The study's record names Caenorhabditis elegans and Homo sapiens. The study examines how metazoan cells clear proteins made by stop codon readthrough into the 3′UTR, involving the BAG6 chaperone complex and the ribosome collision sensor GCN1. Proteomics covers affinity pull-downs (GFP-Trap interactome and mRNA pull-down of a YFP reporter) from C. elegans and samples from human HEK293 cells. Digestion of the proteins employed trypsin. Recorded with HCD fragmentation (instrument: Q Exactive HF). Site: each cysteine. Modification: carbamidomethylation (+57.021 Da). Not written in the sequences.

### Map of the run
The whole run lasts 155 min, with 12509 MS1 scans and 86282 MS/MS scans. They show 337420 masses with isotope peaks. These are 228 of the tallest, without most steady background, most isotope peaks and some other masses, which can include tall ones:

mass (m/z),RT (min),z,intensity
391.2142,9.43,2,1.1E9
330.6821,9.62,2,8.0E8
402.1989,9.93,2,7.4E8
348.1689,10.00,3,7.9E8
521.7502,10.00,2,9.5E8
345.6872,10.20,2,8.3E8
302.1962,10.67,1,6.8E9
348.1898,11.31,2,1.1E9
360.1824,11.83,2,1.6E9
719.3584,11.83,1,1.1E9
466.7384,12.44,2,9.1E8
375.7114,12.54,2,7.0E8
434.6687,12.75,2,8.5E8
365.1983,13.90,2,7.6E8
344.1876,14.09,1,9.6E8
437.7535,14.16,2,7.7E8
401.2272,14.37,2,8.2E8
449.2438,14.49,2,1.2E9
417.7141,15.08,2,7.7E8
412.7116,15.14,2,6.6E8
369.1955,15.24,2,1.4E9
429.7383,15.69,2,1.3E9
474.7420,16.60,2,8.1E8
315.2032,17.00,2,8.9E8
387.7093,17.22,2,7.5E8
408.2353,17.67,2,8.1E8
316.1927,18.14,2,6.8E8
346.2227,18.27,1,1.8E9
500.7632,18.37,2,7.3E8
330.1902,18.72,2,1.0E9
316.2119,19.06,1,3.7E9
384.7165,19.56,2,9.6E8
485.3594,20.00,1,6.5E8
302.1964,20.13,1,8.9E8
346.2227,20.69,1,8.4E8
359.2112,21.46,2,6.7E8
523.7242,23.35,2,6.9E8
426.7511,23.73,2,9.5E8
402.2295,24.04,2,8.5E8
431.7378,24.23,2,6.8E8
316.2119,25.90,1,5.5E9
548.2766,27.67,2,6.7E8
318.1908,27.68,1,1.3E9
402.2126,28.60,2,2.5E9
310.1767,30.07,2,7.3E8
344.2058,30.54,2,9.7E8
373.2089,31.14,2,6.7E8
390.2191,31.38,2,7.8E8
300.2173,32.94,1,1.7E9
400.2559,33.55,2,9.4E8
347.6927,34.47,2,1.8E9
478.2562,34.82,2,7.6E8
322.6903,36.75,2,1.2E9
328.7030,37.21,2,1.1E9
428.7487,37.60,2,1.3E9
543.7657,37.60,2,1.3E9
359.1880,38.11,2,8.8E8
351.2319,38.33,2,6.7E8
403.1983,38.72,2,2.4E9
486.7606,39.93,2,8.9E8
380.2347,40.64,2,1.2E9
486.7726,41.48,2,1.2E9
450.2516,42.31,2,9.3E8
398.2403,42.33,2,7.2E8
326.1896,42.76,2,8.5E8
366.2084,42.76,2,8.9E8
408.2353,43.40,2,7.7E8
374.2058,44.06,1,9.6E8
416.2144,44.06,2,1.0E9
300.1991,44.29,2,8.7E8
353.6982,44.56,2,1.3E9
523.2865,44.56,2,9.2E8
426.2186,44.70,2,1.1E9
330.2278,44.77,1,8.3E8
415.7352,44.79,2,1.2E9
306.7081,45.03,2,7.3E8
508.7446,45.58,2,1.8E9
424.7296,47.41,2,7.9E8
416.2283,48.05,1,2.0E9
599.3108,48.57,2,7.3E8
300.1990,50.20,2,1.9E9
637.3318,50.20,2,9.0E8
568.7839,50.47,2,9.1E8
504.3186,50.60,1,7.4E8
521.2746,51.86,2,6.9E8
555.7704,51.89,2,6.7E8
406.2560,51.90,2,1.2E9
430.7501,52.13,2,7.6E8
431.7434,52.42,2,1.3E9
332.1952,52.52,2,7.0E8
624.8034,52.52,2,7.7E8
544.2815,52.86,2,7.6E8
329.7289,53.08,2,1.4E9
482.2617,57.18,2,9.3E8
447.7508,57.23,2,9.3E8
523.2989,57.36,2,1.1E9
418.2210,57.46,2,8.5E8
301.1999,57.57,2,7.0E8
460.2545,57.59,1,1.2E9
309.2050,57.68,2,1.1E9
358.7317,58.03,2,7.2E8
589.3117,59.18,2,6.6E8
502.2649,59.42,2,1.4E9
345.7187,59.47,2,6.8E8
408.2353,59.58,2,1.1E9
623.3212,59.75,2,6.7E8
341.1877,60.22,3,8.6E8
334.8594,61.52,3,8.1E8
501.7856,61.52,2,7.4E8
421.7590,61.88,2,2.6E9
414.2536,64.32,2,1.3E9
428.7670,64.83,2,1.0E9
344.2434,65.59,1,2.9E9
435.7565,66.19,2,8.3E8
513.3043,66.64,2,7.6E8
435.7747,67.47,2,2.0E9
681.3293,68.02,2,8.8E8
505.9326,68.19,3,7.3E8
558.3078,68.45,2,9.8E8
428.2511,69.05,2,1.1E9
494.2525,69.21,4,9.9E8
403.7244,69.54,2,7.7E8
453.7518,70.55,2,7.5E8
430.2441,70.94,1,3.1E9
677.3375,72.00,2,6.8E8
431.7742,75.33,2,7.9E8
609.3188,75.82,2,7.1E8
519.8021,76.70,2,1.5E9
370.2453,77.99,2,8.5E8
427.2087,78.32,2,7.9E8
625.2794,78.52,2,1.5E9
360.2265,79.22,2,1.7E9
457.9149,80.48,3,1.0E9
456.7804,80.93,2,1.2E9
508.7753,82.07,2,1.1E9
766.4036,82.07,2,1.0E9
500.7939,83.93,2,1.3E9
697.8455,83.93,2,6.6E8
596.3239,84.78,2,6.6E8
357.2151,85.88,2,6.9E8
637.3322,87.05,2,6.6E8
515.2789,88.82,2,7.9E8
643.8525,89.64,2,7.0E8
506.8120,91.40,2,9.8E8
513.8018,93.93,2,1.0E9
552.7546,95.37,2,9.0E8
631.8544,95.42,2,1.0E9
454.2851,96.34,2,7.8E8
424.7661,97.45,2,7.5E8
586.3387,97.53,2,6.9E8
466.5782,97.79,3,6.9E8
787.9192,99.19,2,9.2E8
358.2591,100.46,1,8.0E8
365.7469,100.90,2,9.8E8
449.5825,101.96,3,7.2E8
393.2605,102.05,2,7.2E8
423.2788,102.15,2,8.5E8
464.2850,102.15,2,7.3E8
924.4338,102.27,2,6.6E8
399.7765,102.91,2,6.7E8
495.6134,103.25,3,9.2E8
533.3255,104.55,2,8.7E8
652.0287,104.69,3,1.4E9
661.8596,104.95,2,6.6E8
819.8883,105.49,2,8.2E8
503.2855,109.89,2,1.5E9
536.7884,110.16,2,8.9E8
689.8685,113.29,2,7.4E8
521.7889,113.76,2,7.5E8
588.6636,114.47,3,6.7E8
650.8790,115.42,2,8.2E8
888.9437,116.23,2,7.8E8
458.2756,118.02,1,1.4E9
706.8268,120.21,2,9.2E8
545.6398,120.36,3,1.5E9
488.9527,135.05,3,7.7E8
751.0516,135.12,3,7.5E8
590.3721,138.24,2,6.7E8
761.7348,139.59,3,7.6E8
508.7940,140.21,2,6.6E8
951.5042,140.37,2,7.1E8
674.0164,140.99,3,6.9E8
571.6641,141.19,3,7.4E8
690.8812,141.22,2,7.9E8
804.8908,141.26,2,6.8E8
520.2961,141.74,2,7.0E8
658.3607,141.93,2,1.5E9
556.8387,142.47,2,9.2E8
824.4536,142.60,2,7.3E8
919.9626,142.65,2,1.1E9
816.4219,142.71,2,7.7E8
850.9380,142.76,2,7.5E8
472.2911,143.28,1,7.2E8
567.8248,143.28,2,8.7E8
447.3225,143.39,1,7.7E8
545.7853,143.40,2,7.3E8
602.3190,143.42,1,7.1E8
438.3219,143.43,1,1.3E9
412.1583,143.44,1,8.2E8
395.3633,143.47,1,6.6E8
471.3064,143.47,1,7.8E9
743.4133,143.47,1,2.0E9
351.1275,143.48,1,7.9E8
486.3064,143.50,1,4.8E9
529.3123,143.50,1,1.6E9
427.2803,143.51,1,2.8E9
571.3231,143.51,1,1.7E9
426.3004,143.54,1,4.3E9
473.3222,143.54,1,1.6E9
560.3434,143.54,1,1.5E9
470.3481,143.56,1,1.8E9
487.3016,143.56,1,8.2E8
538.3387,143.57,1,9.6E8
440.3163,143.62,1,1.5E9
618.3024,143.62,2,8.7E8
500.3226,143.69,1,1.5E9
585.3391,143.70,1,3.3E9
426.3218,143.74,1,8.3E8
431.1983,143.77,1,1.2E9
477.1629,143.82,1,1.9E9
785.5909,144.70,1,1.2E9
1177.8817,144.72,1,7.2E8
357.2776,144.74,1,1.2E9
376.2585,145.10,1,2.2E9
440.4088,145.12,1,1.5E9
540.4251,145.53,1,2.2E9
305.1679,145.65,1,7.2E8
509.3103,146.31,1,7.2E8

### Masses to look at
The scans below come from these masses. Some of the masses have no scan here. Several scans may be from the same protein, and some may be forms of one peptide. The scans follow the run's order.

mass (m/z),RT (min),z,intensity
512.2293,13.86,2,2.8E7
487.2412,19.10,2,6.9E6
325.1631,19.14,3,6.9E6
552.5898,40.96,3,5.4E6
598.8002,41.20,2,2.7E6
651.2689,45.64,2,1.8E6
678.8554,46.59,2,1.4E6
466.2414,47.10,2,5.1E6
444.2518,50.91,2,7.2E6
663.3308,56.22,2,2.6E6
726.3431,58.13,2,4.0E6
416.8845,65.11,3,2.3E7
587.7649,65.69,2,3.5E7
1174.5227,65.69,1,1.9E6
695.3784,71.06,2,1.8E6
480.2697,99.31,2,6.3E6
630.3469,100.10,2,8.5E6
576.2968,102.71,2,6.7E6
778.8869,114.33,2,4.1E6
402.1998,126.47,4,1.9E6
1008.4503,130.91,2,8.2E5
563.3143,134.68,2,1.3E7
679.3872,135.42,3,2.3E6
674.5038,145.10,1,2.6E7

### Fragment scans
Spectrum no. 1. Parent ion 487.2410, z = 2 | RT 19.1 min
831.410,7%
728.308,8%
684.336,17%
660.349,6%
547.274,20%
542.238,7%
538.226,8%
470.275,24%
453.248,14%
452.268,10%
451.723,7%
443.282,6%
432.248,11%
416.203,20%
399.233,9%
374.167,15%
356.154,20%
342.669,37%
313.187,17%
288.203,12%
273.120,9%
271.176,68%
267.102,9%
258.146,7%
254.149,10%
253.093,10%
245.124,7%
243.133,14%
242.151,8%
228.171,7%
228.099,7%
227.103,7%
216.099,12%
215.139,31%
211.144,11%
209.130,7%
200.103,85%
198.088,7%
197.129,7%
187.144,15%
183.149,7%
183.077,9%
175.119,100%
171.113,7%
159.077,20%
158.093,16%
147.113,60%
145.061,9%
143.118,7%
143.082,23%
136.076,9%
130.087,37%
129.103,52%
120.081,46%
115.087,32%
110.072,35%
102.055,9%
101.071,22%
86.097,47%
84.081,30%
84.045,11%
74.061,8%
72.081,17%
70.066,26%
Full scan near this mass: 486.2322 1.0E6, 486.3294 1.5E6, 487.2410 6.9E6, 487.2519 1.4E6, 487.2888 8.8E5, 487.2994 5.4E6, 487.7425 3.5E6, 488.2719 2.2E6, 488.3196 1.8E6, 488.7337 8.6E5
ID: AAFHDEGVK [0.99]
From: Threonylcarbamoyladenosine tRNA methylthiotransferase (Y92H12BL.1, Q8MXQ7)
Fragment assignments: y(1) 147.113, y(4) 432.248, y(5) 547.274, y(6) 684.336, y(6)++ 342.669, y(7) 831.410, y(7)++ 416.203, y(8)++ 451.723, b(2) 143.082, b(5) 542.238, b(7) 728.308, y(1)-H2O 129.103, y(1)-NH3 130.087, y(2)-H2O 228.171, a(2) 115.087, imm V 72.081, imm E-H2O 84.045, imm K-NH3 84.081, imm E 102.055, imm H 110.072, imm F 120.081

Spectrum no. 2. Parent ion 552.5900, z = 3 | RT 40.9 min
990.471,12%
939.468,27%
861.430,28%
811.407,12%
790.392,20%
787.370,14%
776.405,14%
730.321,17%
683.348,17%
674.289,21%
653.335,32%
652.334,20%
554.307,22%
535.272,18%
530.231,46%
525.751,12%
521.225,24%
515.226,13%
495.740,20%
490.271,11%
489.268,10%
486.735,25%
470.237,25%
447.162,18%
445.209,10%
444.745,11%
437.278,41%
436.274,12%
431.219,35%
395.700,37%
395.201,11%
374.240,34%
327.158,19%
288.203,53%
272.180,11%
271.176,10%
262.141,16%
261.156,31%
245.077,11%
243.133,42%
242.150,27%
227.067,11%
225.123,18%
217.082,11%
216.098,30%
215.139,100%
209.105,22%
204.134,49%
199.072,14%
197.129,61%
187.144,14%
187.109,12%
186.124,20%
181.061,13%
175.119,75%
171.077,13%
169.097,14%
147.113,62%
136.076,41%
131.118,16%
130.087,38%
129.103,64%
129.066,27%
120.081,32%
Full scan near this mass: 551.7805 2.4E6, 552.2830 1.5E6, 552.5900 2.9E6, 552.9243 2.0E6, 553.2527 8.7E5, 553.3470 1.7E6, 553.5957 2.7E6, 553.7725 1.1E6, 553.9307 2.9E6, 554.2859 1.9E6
ID: EIEDTEGAQEHELR [0.99]
From: Protein kinase domain-containing protein (gck-4, A0A4V0IKG6)
Fragment assignments: y(1) 175.119, y(2) 288.203, y(4) 554.307, y(5) 683.348, y(6) 811.407, y(8) 939.468, y(8)++ 470.237, b(2) 243.133, y(2)-NH3 271.176, y(9)-H2O++ 525.751, b(2)-H2O 225.123, a(2) 215.139
Probably co-isolated: IEAHYDIGGK (2+), giving y(1) 147.113, y(2) 204.134, y(3) 261.156, y(4) 374.240, y(5) 489.268, y(6) 652.334

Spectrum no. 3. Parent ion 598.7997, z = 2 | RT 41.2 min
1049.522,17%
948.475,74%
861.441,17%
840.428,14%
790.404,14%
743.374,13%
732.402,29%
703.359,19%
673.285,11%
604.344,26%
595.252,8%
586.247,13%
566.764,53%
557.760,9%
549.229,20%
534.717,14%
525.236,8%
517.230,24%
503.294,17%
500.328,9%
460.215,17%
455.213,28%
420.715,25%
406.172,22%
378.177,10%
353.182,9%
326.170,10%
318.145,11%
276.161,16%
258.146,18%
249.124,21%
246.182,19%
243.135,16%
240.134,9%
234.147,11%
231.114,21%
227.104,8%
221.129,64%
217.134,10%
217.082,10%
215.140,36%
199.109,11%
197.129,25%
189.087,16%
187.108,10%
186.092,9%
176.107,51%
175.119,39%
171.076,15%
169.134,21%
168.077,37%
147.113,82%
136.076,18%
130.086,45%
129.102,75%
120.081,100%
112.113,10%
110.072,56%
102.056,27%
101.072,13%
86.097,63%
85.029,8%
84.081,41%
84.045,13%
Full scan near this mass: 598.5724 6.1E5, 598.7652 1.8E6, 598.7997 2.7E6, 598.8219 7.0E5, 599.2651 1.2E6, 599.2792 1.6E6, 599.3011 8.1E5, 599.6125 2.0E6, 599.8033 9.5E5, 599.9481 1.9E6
ID: FTSEQTNLTR [0.99]
From: Protein kinase domain-containing protein (gck-4, A0A4V0IKG6)
Fragment assignments: y(1) 175.119, y(4) 503.294, y(5) 604.344, y(6) 732.402, y(7) 861.441, y(8) 948.475, y(9) 1049.522, b(2) 249.124, b(2)-H2O 231.114, b(3)-H2O 318.145, a(2) 221.129, imm E-H2O 84.045, imm L/I 86.097, imm Q 101.072, imm E 102.056, imm F 120.081

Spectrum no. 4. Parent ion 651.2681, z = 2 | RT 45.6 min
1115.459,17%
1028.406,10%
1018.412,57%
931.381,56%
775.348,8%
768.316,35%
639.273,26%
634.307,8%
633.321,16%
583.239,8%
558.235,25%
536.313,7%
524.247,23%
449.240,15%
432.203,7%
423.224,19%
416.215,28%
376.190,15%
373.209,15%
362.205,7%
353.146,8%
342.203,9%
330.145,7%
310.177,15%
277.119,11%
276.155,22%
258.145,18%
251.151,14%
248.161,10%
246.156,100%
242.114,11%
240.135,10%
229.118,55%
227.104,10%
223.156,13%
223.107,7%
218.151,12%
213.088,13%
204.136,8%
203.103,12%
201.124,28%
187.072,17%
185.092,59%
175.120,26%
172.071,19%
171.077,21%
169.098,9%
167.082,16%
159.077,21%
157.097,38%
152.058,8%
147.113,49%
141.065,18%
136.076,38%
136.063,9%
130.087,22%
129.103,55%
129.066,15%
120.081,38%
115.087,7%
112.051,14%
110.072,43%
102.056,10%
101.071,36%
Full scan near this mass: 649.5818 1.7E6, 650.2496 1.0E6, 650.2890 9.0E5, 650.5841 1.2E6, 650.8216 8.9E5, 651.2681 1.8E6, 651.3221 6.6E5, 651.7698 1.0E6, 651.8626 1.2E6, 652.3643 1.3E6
ID: ADPSYEDYDAR [0.99]
From: JmjC domain-containing protein 5 (jmjd-5, Q17765)
Fragment assignments: y(1) 175.120, y(2) 246.156, y(4) 524.247, y(5) 639.273, y(6) 768.316, y(7) 931.381, y(8) 1018.412, y(9) 1115.459, y(9)++ 558.235, b(2) 187.072, b(4)-H2O 353.146, a(2) 159.077, imm E 102.056, imm Y 136.076

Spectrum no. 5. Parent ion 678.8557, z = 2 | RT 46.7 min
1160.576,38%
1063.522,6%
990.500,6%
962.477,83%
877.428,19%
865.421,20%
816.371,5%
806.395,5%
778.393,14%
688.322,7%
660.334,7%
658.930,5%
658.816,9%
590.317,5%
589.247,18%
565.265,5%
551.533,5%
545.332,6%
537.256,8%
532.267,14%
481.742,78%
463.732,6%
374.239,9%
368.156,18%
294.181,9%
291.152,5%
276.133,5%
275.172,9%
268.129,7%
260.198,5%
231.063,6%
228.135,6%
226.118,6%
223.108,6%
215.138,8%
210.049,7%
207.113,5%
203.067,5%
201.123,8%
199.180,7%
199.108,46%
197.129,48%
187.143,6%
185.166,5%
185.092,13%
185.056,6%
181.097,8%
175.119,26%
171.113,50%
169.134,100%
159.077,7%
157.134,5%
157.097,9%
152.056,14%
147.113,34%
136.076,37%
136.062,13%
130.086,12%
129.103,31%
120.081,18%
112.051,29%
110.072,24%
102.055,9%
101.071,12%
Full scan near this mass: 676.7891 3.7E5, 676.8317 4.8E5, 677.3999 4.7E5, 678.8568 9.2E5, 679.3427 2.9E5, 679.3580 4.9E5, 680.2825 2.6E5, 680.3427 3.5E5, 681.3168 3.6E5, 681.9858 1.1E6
ID: PVPTPSTSTDVQK [0.99]
From: Protein kinase domain-containing protein (gck-4, A0A4V0IKG6)
Fragment assignments: y(1) 147.113, y(2) 275.172, y(3) 374.239, y(5) 590.317, y(7) 778.393, y(8) 865.421, y(9) 962.477, y(9)++ 481.742, y(10) 1063.522, y(10)++ 532.267, y(11) 1160.576, b(2) 197.129, b(3) 294.181, y(1)-H2O 129.103, y(1)-NH3 130.086, a(2) 169.134, PS-CO internal 157.097, PT-CO internal 171.113, PT-H2O internal 181.097, PS internal 185.092, PT internal 199.108, VQ internal 228.135, PSTSTD internal 589.247, imm Q 101.071

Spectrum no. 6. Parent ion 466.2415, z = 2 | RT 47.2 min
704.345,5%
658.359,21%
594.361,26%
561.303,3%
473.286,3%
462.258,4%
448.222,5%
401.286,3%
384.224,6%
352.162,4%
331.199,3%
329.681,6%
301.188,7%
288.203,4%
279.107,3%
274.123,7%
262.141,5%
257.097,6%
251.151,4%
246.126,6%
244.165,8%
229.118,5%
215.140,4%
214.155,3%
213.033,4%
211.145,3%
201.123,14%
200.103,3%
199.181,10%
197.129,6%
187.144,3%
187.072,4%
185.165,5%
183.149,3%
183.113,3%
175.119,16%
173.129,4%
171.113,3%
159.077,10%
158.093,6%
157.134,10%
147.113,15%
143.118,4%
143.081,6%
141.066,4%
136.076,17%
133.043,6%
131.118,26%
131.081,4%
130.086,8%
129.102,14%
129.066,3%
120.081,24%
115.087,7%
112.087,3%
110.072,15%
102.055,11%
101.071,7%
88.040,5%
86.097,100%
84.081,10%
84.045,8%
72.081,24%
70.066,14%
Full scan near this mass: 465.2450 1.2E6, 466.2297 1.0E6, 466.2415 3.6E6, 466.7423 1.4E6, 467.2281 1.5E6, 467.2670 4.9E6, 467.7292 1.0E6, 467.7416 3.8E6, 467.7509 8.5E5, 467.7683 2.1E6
ID: ICPLM[Oxidation]GPK [0.99]
From: Ribonuclease kappa (CELE_F49C12.12, Q20589)
Fragment assignments: y(1) 147.113, y(2) 244.165, y(3) 301.188, y(4) 448.222, y(5) 561.303, y(6) 658.359, y(6)++ 329.681, b(2) 274.123, y(1)-H2O 129.102, y(1)-NH3 130.086, y(4)-CH4SO 384.224, y(6)-CH4SO 594.361, a(2) 246.126, imm P 70.066, imm K-NH3 84.081, imm L/I 86.097, imm C(cam) 133.043

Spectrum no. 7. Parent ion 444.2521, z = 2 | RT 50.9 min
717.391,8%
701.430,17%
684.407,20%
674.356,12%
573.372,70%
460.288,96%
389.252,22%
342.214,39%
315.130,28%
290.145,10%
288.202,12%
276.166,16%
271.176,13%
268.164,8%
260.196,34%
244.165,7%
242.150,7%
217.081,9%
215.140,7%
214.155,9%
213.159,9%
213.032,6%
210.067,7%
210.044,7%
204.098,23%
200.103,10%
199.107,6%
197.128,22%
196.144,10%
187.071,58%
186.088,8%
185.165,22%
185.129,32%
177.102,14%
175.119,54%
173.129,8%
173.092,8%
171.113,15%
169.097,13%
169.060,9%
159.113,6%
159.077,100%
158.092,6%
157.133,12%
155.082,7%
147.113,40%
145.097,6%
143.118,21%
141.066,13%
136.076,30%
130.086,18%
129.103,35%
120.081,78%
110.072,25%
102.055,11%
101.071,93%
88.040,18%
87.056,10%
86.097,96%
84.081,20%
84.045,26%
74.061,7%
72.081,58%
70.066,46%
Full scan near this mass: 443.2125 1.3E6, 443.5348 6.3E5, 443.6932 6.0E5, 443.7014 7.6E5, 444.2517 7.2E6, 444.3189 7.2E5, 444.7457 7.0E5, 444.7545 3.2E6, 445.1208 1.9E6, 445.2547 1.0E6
ID: DAQIATLR [0.99]
From: Intermediate filament protein ifc-2 (ifc-2, Q21067)
Fragment assignments: y(1) 175.119, y(2) 288.202, y(3) 389.252, y(4) 460.288, y(5) 573.372, y(6) 701.430, b(2) 187.071, b(3) 315.130, y(1)-NH3 158.092, y(2)-NH3 271.176, y(6)-NH3 684.407, y(6)-H2O++ 342.214, b(2)-H2O 169.060, a(1) 88.040, a(2) 159.077, AT-CO internal 145.097, AT-H2O internal 155.082, IA-CO internal 157.133, AT internal 173.092, IA internal 185.129, TL-H2O internal 197.128, AQ internal 200.103, QI-CO internal 214.155, TL internal 215.140, QI internal 242.150, imm T 74.061, imm Q-NH3 84.045, imm L/I 86.097, imm Q 101.071

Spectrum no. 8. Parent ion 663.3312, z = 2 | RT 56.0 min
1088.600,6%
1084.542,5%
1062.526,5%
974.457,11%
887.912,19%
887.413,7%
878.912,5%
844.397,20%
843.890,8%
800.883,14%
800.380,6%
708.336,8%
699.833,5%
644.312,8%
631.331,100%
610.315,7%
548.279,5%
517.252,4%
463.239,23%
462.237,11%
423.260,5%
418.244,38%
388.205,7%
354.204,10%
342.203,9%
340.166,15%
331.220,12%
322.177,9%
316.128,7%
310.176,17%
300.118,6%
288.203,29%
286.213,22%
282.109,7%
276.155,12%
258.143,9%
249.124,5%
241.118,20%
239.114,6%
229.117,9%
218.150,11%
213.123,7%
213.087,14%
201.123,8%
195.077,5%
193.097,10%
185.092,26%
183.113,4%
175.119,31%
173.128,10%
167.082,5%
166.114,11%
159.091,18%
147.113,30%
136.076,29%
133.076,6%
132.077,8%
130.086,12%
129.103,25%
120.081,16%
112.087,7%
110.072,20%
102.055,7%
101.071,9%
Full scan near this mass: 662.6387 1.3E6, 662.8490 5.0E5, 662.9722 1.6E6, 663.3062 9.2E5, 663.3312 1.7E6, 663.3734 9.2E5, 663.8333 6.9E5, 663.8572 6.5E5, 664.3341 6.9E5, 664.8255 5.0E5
ID: not identified

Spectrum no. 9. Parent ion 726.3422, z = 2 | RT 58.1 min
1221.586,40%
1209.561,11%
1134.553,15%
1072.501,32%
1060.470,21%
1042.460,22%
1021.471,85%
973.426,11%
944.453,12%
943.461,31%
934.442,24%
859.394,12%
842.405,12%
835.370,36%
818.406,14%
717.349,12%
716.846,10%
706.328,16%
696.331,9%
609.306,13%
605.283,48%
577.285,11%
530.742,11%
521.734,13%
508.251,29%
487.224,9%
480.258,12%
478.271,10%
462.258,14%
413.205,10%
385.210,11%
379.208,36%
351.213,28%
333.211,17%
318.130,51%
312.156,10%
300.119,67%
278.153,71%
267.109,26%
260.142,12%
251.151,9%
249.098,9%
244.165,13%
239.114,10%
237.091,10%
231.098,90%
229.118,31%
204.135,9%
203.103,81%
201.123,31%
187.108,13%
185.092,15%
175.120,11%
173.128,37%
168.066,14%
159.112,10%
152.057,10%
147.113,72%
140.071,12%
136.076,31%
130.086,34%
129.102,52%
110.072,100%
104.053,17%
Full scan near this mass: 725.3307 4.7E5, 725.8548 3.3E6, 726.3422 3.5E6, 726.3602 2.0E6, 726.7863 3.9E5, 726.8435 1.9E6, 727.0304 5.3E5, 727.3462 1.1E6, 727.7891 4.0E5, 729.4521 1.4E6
ID: TESISVEEDESVK [0.99]
From: Conserved domain protein (C18E9.5, Q18091)
Fragment assignments: y(1) 147.113, y(3) 333.211, y(4) 462.258, y(5) 577.285, y(6) 706.328, y(7) 835.370, y(8) 934.442, y(9) 1021.471, y(10) 1134.553, y(11) 1221.586, b(2) 231.098, b(3) 318.130, y(1)-H2O 129.102, y(1)-NH3 130.086, b(3)-H2O 300.119, b(4)-H2O 413.205, a(2) 203.103, SV-CO internal 159.112, SI-CO internal 173.128, SV internal 187.108, SI internal 201.123, VE internal 229.118

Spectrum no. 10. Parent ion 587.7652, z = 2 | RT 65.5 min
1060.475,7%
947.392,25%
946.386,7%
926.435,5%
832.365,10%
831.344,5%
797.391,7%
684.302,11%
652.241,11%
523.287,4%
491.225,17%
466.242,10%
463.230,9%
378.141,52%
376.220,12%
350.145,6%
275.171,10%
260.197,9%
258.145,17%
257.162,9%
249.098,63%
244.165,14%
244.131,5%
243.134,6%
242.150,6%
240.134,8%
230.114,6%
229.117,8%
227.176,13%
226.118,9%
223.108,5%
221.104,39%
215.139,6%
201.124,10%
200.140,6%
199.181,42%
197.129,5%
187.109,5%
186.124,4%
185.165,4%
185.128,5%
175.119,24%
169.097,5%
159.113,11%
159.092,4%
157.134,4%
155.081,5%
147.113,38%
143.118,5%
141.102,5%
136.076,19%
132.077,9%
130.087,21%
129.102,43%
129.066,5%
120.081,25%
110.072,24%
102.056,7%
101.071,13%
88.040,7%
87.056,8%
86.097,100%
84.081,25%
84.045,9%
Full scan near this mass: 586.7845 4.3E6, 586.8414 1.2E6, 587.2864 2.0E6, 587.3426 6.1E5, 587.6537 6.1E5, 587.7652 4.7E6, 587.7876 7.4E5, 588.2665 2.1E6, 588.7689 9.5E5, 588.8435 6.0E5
ID: NCNESYFLK [0.90]
From: Uncharacterized protein (C17G1.2, Q93240)
Fragment assignments: y(1) 147.113, y(2) 260.197, y(8) 1060.475, y(1)-H2O 129.102, y(1)-NH3 130.087, a(1) 87.056, imm E-H2O 84.045, imm K-NH3 84.081, imm L/I 86.097, imm E 102.056, imm F 120.081, imm Y 136.076

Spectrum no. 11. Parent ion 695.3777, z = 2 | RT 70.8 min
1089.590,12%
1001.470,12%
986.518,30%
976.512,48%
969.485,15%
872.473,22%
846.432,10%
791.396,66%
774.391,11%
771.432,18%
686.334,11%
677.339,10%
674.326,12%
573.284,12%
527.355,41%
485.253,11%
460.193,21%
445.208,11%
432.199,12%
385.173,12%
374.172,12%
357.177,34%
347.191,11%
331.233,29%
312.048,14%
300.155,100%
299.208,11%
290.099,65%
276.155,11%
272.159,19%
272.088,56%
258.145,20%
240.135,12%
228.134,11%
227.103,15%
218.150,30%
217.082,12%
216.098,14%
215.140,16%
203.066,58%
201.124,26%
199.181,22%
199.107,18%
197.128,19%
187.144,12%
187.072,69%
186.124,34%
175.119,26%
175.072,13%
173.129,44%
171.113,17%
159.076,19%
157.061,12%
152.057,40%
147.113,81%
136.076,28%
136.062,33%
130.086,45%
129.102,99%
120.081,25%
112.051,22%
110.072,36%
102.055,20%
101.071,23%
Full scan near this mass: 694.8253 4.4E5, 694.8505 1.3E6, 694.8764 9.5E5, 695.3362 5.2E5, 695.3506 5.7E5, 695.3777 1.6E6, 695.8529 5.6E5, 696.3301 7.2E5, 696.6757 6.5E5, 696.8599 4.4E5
ID: GELIGKPEFAAEK via the M+1 peak [0.99]
From: NADAR domain-containing protein (C08E8.4, G5EFJ3)
Fragment assignments: y(1) 147.113, y(2) 276.155, y(3) 347.191, y(7) 791.396, y(9) 976.512, y(10) 1089.590, b(2) 187.072, b(3) 300.155, y(1)-H2O 129.102, y(1)-NH3 130.086, y(2)-H2O 258.145, a(2) 159.076, a(3) 272.159, IGK internal 299.208, PEF internal 374.172, PEFA internal 445.208, imm E 102.055, imm F 120.081

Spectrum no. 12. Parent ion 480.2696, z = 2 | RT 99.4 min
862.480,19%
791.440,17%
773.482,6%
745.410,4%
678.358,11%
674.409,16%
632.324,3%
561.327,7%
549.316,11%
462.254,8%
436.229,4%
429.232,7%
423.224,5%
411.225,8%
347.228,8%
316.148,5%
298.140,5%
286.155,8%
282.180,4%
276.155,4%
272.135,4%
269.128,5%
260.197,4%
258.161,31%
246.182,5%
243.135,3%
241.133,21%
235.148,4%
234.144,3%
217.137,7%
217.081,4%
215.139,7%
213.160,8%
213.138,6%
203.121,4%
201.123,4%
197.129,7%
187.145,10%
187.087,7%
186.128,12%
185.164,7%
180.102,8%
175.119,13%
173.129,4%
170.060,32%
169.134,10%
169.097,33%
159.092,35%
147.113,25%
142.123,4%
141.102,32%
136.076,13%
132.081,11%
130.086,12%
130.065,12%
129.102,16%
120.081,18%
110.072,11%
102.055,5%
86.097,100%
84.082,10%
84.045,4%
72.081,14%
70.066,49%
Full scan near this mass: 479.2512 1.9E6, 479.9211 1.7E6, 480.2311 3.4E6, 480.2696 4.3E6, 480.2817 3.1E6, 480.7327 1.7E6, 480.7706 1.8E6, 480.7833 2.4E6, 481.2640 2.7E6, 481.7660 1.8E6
ID: PALELFNR [0.99]
From: COX assembly mitochondrial protein (CELE_F01F1.2, Q19093)
Fragment assignments: y(1) 175.119, y(3) 436.229, y(4) 549.316, y(5) 678.358, y(6) 791.440, y(7) 862.480, b(2) 169.097, b(3) 282.180, b(4) 411.225, y(2)-NH3 272.135, a(2) 141.102, LE-CO internal 215.139, LE internal 243.135, imm P 70.066, imm E-H2O 84.045, imm L/I 86.097, imm E 102.055, imm F 120.081

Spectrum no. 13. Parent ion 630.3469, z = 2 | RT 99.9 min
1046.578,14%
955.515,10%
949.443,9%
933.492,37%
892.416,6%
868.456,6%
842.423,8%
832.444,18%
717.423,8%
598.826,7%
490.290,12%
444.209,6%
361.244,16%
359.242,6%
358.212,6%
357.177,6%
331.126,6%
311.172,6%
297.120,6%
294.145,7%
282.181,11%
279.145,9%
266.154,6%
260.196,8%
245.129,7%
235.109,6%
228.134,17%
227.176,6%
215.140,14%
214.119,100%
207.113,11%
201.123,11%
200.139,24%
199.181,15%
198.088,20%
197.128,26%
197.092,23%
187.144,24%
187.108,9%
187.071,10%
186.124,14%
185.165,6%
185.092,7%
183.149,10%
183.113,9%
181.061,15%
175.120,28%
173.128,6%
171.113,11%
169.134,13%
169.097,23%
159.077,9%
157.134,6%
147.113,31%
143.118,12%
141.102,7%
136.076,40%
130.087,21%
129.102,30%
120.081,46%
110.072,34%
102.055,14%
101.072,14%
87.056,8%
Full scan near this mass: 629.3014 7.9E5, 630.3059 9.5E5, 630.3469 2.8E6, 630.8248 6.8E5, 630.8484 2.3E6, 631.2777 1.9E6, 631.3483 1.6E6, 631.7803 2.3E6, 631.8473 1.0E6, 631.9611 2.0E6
ID: VNITDNLETLK [0.99]
From: COX assembly mitochondrial protein (CELE_F01F1.2, Q19093)
Fragment assignments: y(1) 147.113, y(2) 260.196, y(3) 361.244, y(4) 490.290, y(6) 717.423, y(7) 832.444, y(8) 933.492, y(9) 1046.578, b(2) 214.119, y(1)-H2O 129.102, y(1)-NH3 130.087, b(2)-NH3 197.092, a(2) 186.124, TDN internal 331.126, NLE internal 357.177, NITD internal 444.209, imm N 87.056, imm E 102.055

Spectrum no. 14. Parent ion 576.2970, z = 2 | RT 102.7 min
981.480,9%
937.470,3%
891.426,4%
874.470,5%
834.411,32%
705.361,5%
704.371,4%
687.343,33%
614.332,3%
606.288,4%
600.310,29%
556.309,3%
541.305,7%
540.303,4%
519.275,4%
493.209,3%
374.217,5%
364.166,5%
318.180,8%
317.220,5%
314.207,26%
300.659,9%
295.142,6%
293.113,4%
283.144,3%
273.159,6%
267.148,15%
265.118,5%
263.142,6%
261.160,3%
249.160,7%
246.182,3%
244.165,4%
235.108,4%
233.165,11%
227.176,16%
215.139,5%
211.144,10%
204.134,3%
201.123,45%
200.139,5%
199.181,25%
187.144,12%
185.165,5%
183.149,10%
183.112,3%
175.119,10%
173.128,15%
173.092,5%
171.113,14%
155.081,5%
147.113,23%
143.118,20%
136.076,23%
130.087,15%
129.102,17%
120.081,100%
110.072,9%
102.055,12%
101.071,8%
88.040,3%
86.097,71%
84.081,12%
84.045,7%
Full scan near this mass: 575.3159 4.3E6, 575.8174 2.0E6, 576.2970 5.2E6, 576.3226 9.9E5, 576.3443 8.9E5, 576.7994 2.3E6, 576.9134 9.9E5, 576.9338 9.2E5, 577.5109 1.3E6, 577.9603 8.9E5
ID: LFDAVLECGK [0.90]
From: Calcium uptake protein 1 homolog, mitochondrial (micu-1, Q95PZ2)
Fragment assignments: y(1) 147.113, y(2) 204.134, y(3) 364.166, y(4) 493.209, y(5) 606.288, y(6) 705.361, y(8) 891.426, b(2) 261.160, y(1)-H2O 129.102, y(1)-NH3 130.087, a(2) 233.165, imm E-H2O 84.045, imm K-NH3 84.081, imm L/I 86.097, imm D 88.040, imm E 102.055, imm F 120.081

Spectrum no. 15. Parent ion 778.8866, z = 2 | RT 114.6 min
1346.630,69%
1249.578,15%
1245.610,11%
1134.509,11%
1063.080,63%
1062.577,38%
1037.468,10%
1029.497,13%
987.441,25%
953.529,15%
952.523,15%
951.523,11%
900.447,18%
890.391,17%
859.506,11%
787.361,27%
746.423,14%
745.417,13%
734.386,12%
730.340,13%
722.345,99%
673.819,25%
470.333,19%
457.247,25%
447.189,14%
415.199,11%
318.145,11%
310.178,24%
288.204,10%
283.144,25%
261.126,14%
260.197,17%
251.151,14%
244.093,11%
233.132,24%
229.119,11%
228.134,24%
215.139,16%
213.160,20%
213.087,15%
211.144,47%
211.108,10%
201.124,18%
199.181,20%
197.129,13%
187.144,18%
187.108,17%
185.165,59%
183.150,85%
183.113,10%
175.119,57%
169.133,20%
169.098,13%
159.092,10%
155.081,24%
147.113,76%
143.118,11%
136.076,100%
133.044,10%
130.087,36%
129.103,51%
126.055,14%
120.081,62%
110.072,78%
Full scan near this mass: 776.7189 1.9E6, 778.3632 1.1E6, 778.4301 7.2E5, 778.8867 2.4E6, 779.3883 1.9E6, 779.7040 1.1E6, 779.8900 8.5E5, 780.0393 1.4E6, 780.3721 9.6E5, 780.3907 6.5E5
ID: LPPGYELGGTDFYK [0.99]
From: Zasp-like motif domain-containing protein (pqn-22, H2KZA3)
Fragment assignments: y(1) 147.113, y(2) 310.178, y(3) 457.247, y(6) 730.340, y(7) 787.361, y(8) 900.447, y(9) 1029.497, y(11) 1249.578, y(12) 1346.630, y(12)++ 673.819, y(13)++ 722.345, b(2) 211.144, y(1)-H2O 129.103, y(1)-NH3 130.087, a(2) 183.150, PG internal 155.081, LGG internal 228.134, PGY internal 318.145, PPGY internal 415.199, PGYE internal 447.189, imm F 120.081, imm Y 136.076

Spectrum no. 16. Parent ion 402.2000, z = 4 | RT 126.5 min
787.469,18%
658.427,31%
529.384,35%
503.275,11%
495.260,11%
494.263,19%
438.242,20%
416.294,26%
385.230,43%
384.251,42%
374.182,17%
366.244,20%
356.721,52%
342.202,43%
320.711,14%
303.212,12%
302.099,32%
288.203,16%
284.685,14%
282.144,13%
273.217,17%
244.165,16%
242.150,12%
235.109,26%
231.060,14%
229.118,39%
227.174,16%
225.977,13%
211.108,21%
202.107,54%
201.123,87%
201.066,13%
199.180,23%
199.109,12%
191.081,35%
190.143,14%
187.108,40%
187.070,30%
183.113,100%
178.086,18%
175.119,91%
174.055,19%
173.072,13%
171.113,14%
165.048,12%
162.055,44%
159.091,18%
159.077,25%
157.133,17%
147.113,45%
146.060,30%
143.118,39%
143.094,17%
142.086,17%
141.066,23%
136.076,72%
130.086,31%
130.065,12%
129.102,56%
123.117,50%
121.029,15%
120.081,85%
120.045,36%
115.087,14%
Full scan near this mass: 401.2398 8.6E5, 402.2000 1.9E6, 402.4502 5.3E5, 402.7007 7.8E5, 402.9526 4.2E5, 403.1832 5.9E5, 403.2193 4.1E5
ID: no peptide assigned

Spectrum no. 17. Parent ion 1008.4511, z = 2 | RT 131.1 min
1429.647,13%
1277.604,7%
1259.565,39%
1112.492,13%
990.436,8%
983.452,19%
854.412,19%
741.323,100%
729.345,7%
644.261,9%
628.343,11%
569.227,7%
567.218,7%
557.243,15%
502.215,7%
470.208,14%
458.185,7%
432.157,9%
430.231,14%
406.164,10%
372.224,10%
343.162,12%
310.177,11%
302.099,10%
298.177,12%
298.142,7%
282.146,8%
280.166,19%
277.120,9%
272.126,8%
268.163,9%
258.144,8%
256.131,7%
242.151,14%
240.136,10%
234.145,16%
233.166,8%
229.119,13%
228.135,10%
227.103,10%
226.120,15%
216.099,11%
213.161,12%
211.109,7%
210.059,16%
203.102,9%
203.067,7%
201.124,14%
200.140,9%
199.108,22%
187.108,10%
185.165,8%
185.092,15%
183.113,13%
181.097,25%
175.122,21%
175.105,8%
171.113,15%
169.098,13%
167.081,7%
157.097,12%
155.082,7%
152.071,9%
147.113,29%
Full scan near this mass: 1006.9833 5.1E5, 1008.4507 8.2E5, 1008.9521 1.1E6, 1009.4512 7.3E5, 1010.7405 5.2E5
ID: AGVDDEGIFEELPSSCYK [0.99]
From: Conserved domain protein (C18E9.5, Q18091)
Fragment assignments: y(1) 147.113, y(2) 310.177, y(3) 470.208, y(4) 557.243, y(6) 741.323, y(7) 854.412, y(8) 983.452, y(9) 1112.492, y(10) 1259.565, b(3) 228.135, b(4) 343.162, b(5) 458.185, b(7) 644.261, b(6)-H2O 569.227, a(3) 200.140, GVD internal 272.126, LPS-H2O internal 280.166, LPS internal 298.177, DEG internal 302.099, FEE internal 406.164, PSSC internal 432.157

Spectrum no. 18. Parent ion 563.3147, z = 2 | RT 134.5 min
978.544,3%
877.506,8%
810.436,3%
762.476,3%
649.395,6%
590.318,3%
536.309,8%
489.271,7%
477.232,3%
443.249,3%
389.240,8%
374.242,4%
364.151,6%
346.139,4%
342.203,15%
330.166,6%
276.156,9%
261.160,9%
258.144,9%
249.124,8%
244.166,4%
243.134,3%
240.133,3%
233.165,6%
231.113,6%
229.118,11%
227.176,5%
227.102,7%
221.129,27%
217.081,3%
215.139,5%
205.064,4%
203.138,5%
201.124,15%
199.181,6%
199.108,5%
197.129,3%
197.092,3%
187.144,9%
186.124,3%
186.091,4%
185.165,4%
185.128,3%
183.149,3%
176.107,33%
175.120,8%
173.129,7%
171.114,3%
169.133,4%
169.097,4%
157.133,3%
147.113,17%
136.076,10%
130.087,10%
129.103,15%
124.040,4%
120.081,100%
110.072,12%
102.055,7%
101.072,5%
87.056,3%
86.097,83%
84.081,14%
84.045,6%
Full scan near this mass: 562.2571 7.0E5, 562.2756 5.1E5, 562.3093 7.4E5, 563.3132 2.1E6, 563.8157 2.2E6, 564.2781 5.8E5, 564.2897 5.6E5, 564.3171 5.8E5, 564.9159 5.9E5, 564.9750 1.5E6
ID: FTDILFIEK [0.99]
From: Tr-type G domain-containing protein (eftu-2, Q23463)
Fragment assignments: y(1) 147.113, y(2) 276.156, y(3) 389.240, y(4) 536.309, y(5) 649.395, y(6) 762.476, y(7) 877.506, y(8) 978.544, b(2) 249.124, b(3) 364.151, b(4) 477.232, b(5) 590.318, y(1)-H2O 129.103, y(1)-NH3 130.087, y(2)-H2O 258.144, b(2)-H2O 231.113, b(3)-H2O 346.139, a(2) 221.129, IL-CO internal 199.181, DI-CO internal 201.124, IE-CO internal 215.139, TD internal 217.081, IL internal 227.176, DI internal 229.118, LF-CO internal 233.165, IE internal 243.134, LF internal 261.160, TDI internal 330.166, DIL internal 342.203, ILF internal 374.242, TDIL internal 443.249, DILF internal 489.271, imm E-H2O 84.045, imm K-NH3 84.081, imm L/I 86.097, imm E 102.055, imm F 120.081

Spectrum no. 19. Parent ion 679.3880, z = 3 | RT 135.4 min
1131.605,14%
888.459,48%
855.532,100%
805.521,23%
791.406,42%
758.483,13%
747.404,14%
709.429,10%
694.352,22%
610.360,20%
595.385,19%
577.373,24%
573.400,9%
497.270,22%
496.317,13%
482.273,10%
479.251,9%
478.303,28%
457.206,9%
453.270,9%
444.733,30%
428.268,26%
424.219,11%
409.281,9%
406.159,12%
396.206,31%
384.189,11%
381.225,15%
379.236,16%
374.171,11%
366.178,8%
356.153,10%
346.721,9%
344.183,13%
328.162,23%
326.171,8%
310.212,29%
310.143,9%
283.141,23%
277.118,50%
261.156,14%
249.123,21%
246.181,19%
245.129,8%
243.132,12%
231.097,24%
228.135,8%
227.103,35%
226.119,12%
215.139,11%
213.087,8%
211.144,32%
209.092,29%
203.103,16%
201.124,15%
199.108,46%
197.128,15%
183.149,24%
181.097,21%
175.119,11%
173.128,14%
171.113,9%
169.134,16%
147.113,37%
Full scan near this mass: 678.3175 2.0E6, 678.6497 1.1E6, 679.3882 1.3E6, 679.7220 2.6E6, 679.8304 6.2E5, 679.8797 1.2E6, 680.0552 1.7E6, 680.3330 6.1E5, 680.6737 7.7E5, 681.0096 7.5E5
ID: VPIVSVPIIETPPPDTPHK [0.98]
From: Protein kinase domain-containing protein (gck-4, A0A4V0IKG6)
Fragment assignments: y(1) 147.113, y(3) 381.225, y(4) 482.273, y(6) 694.352, y(7) 791.406, y(7)++ 396.206, y(8) 888.459, y(8)++ 444.733, b(2) 197.128, b(3) 310.212, b(4) 409.281, b(5) 496.317, b(6) 595.385, b(8) 805.521, b(5)-H2O 478.303, b(6)-H2O 577.373, a(2) 169.134, PPD internal 310.143, IET-H2O internal 326.171, IET internal 344.183, PIIE internal 453.270

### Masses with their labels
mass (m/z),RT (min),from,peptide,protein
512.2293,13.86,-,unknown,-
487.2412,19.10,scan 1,AAFHDEGVK,Y92H12BL.1
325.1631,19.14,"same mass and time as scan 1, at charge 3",AAFHDEGVK,Y92H12BL.1
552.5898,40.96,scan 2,EIEDTEGAQEHELR,gck-4
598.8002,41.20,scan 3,FTSEQTNLTR,gck-4
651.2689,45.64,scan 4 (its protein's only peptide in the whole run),ADPSYEDYDAR,jmjd-5 (rests on one peptide)
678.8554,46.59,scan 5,PVPTPSTSTDVQK,gck-4
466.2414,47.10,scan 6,ICPLM[Oxidation]GPK,Ribonuclease kappa (Q20589)
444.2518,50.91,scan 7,DAQIATLR,ifc-2
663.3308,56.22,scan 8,unknown,-
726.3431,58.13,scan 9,TESISVEEDESVK,C18E9.5
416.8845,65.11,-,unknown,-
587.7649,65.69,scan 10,NCNESYFLK,C17G1.2
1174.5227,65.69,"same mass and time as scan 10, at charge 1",NCNESYFLK,C17G1.2
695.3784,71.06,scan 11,GELIGKPEFAAEK via the M+1 peak,C08E8.4
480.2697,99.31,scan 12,PALELFNR,COX assembly mitochondrial protein (Q19093)
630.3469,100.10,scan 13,VNITDNLETLK,COX assembly mitochondrial protein (Q19093)
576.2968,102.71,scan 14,LFDAVLECGK,micu-1
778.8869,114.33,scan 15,LPPGYELGGTDFYK,pqn-22
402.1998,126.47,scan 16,unknown,-
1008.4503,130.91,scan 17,AGVDDEGIFEELPSSCYK,C18E9.5
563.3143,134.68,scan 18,FTDILFIEK,eftu-2
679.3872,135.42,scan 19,VPIVSVPIIETPPPDTPHK,gck-4
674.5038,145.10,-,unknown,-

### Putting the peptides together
- Scans 2, 3, 5 and 19: 4 peptides of Protein kinase domain-containing protein (gck-4, A0A4V0IKG6). These scans cover residues 359-377, 768-780, 868-877 and 893-906 of its 1232 residues.
- Scans 9 and 17: 2 peptides of Conserved domain protein (C18E9.5, Q18091). These scans cover residues 173-185 and 246-263 of its 266 residues.
- Scans 12 and 13: 2 peptides of COX assembly mitochondrial protein (CELE_F01F1.2, Q19093). These scans cover residues 6-16 and 103-110 of its 161 residues.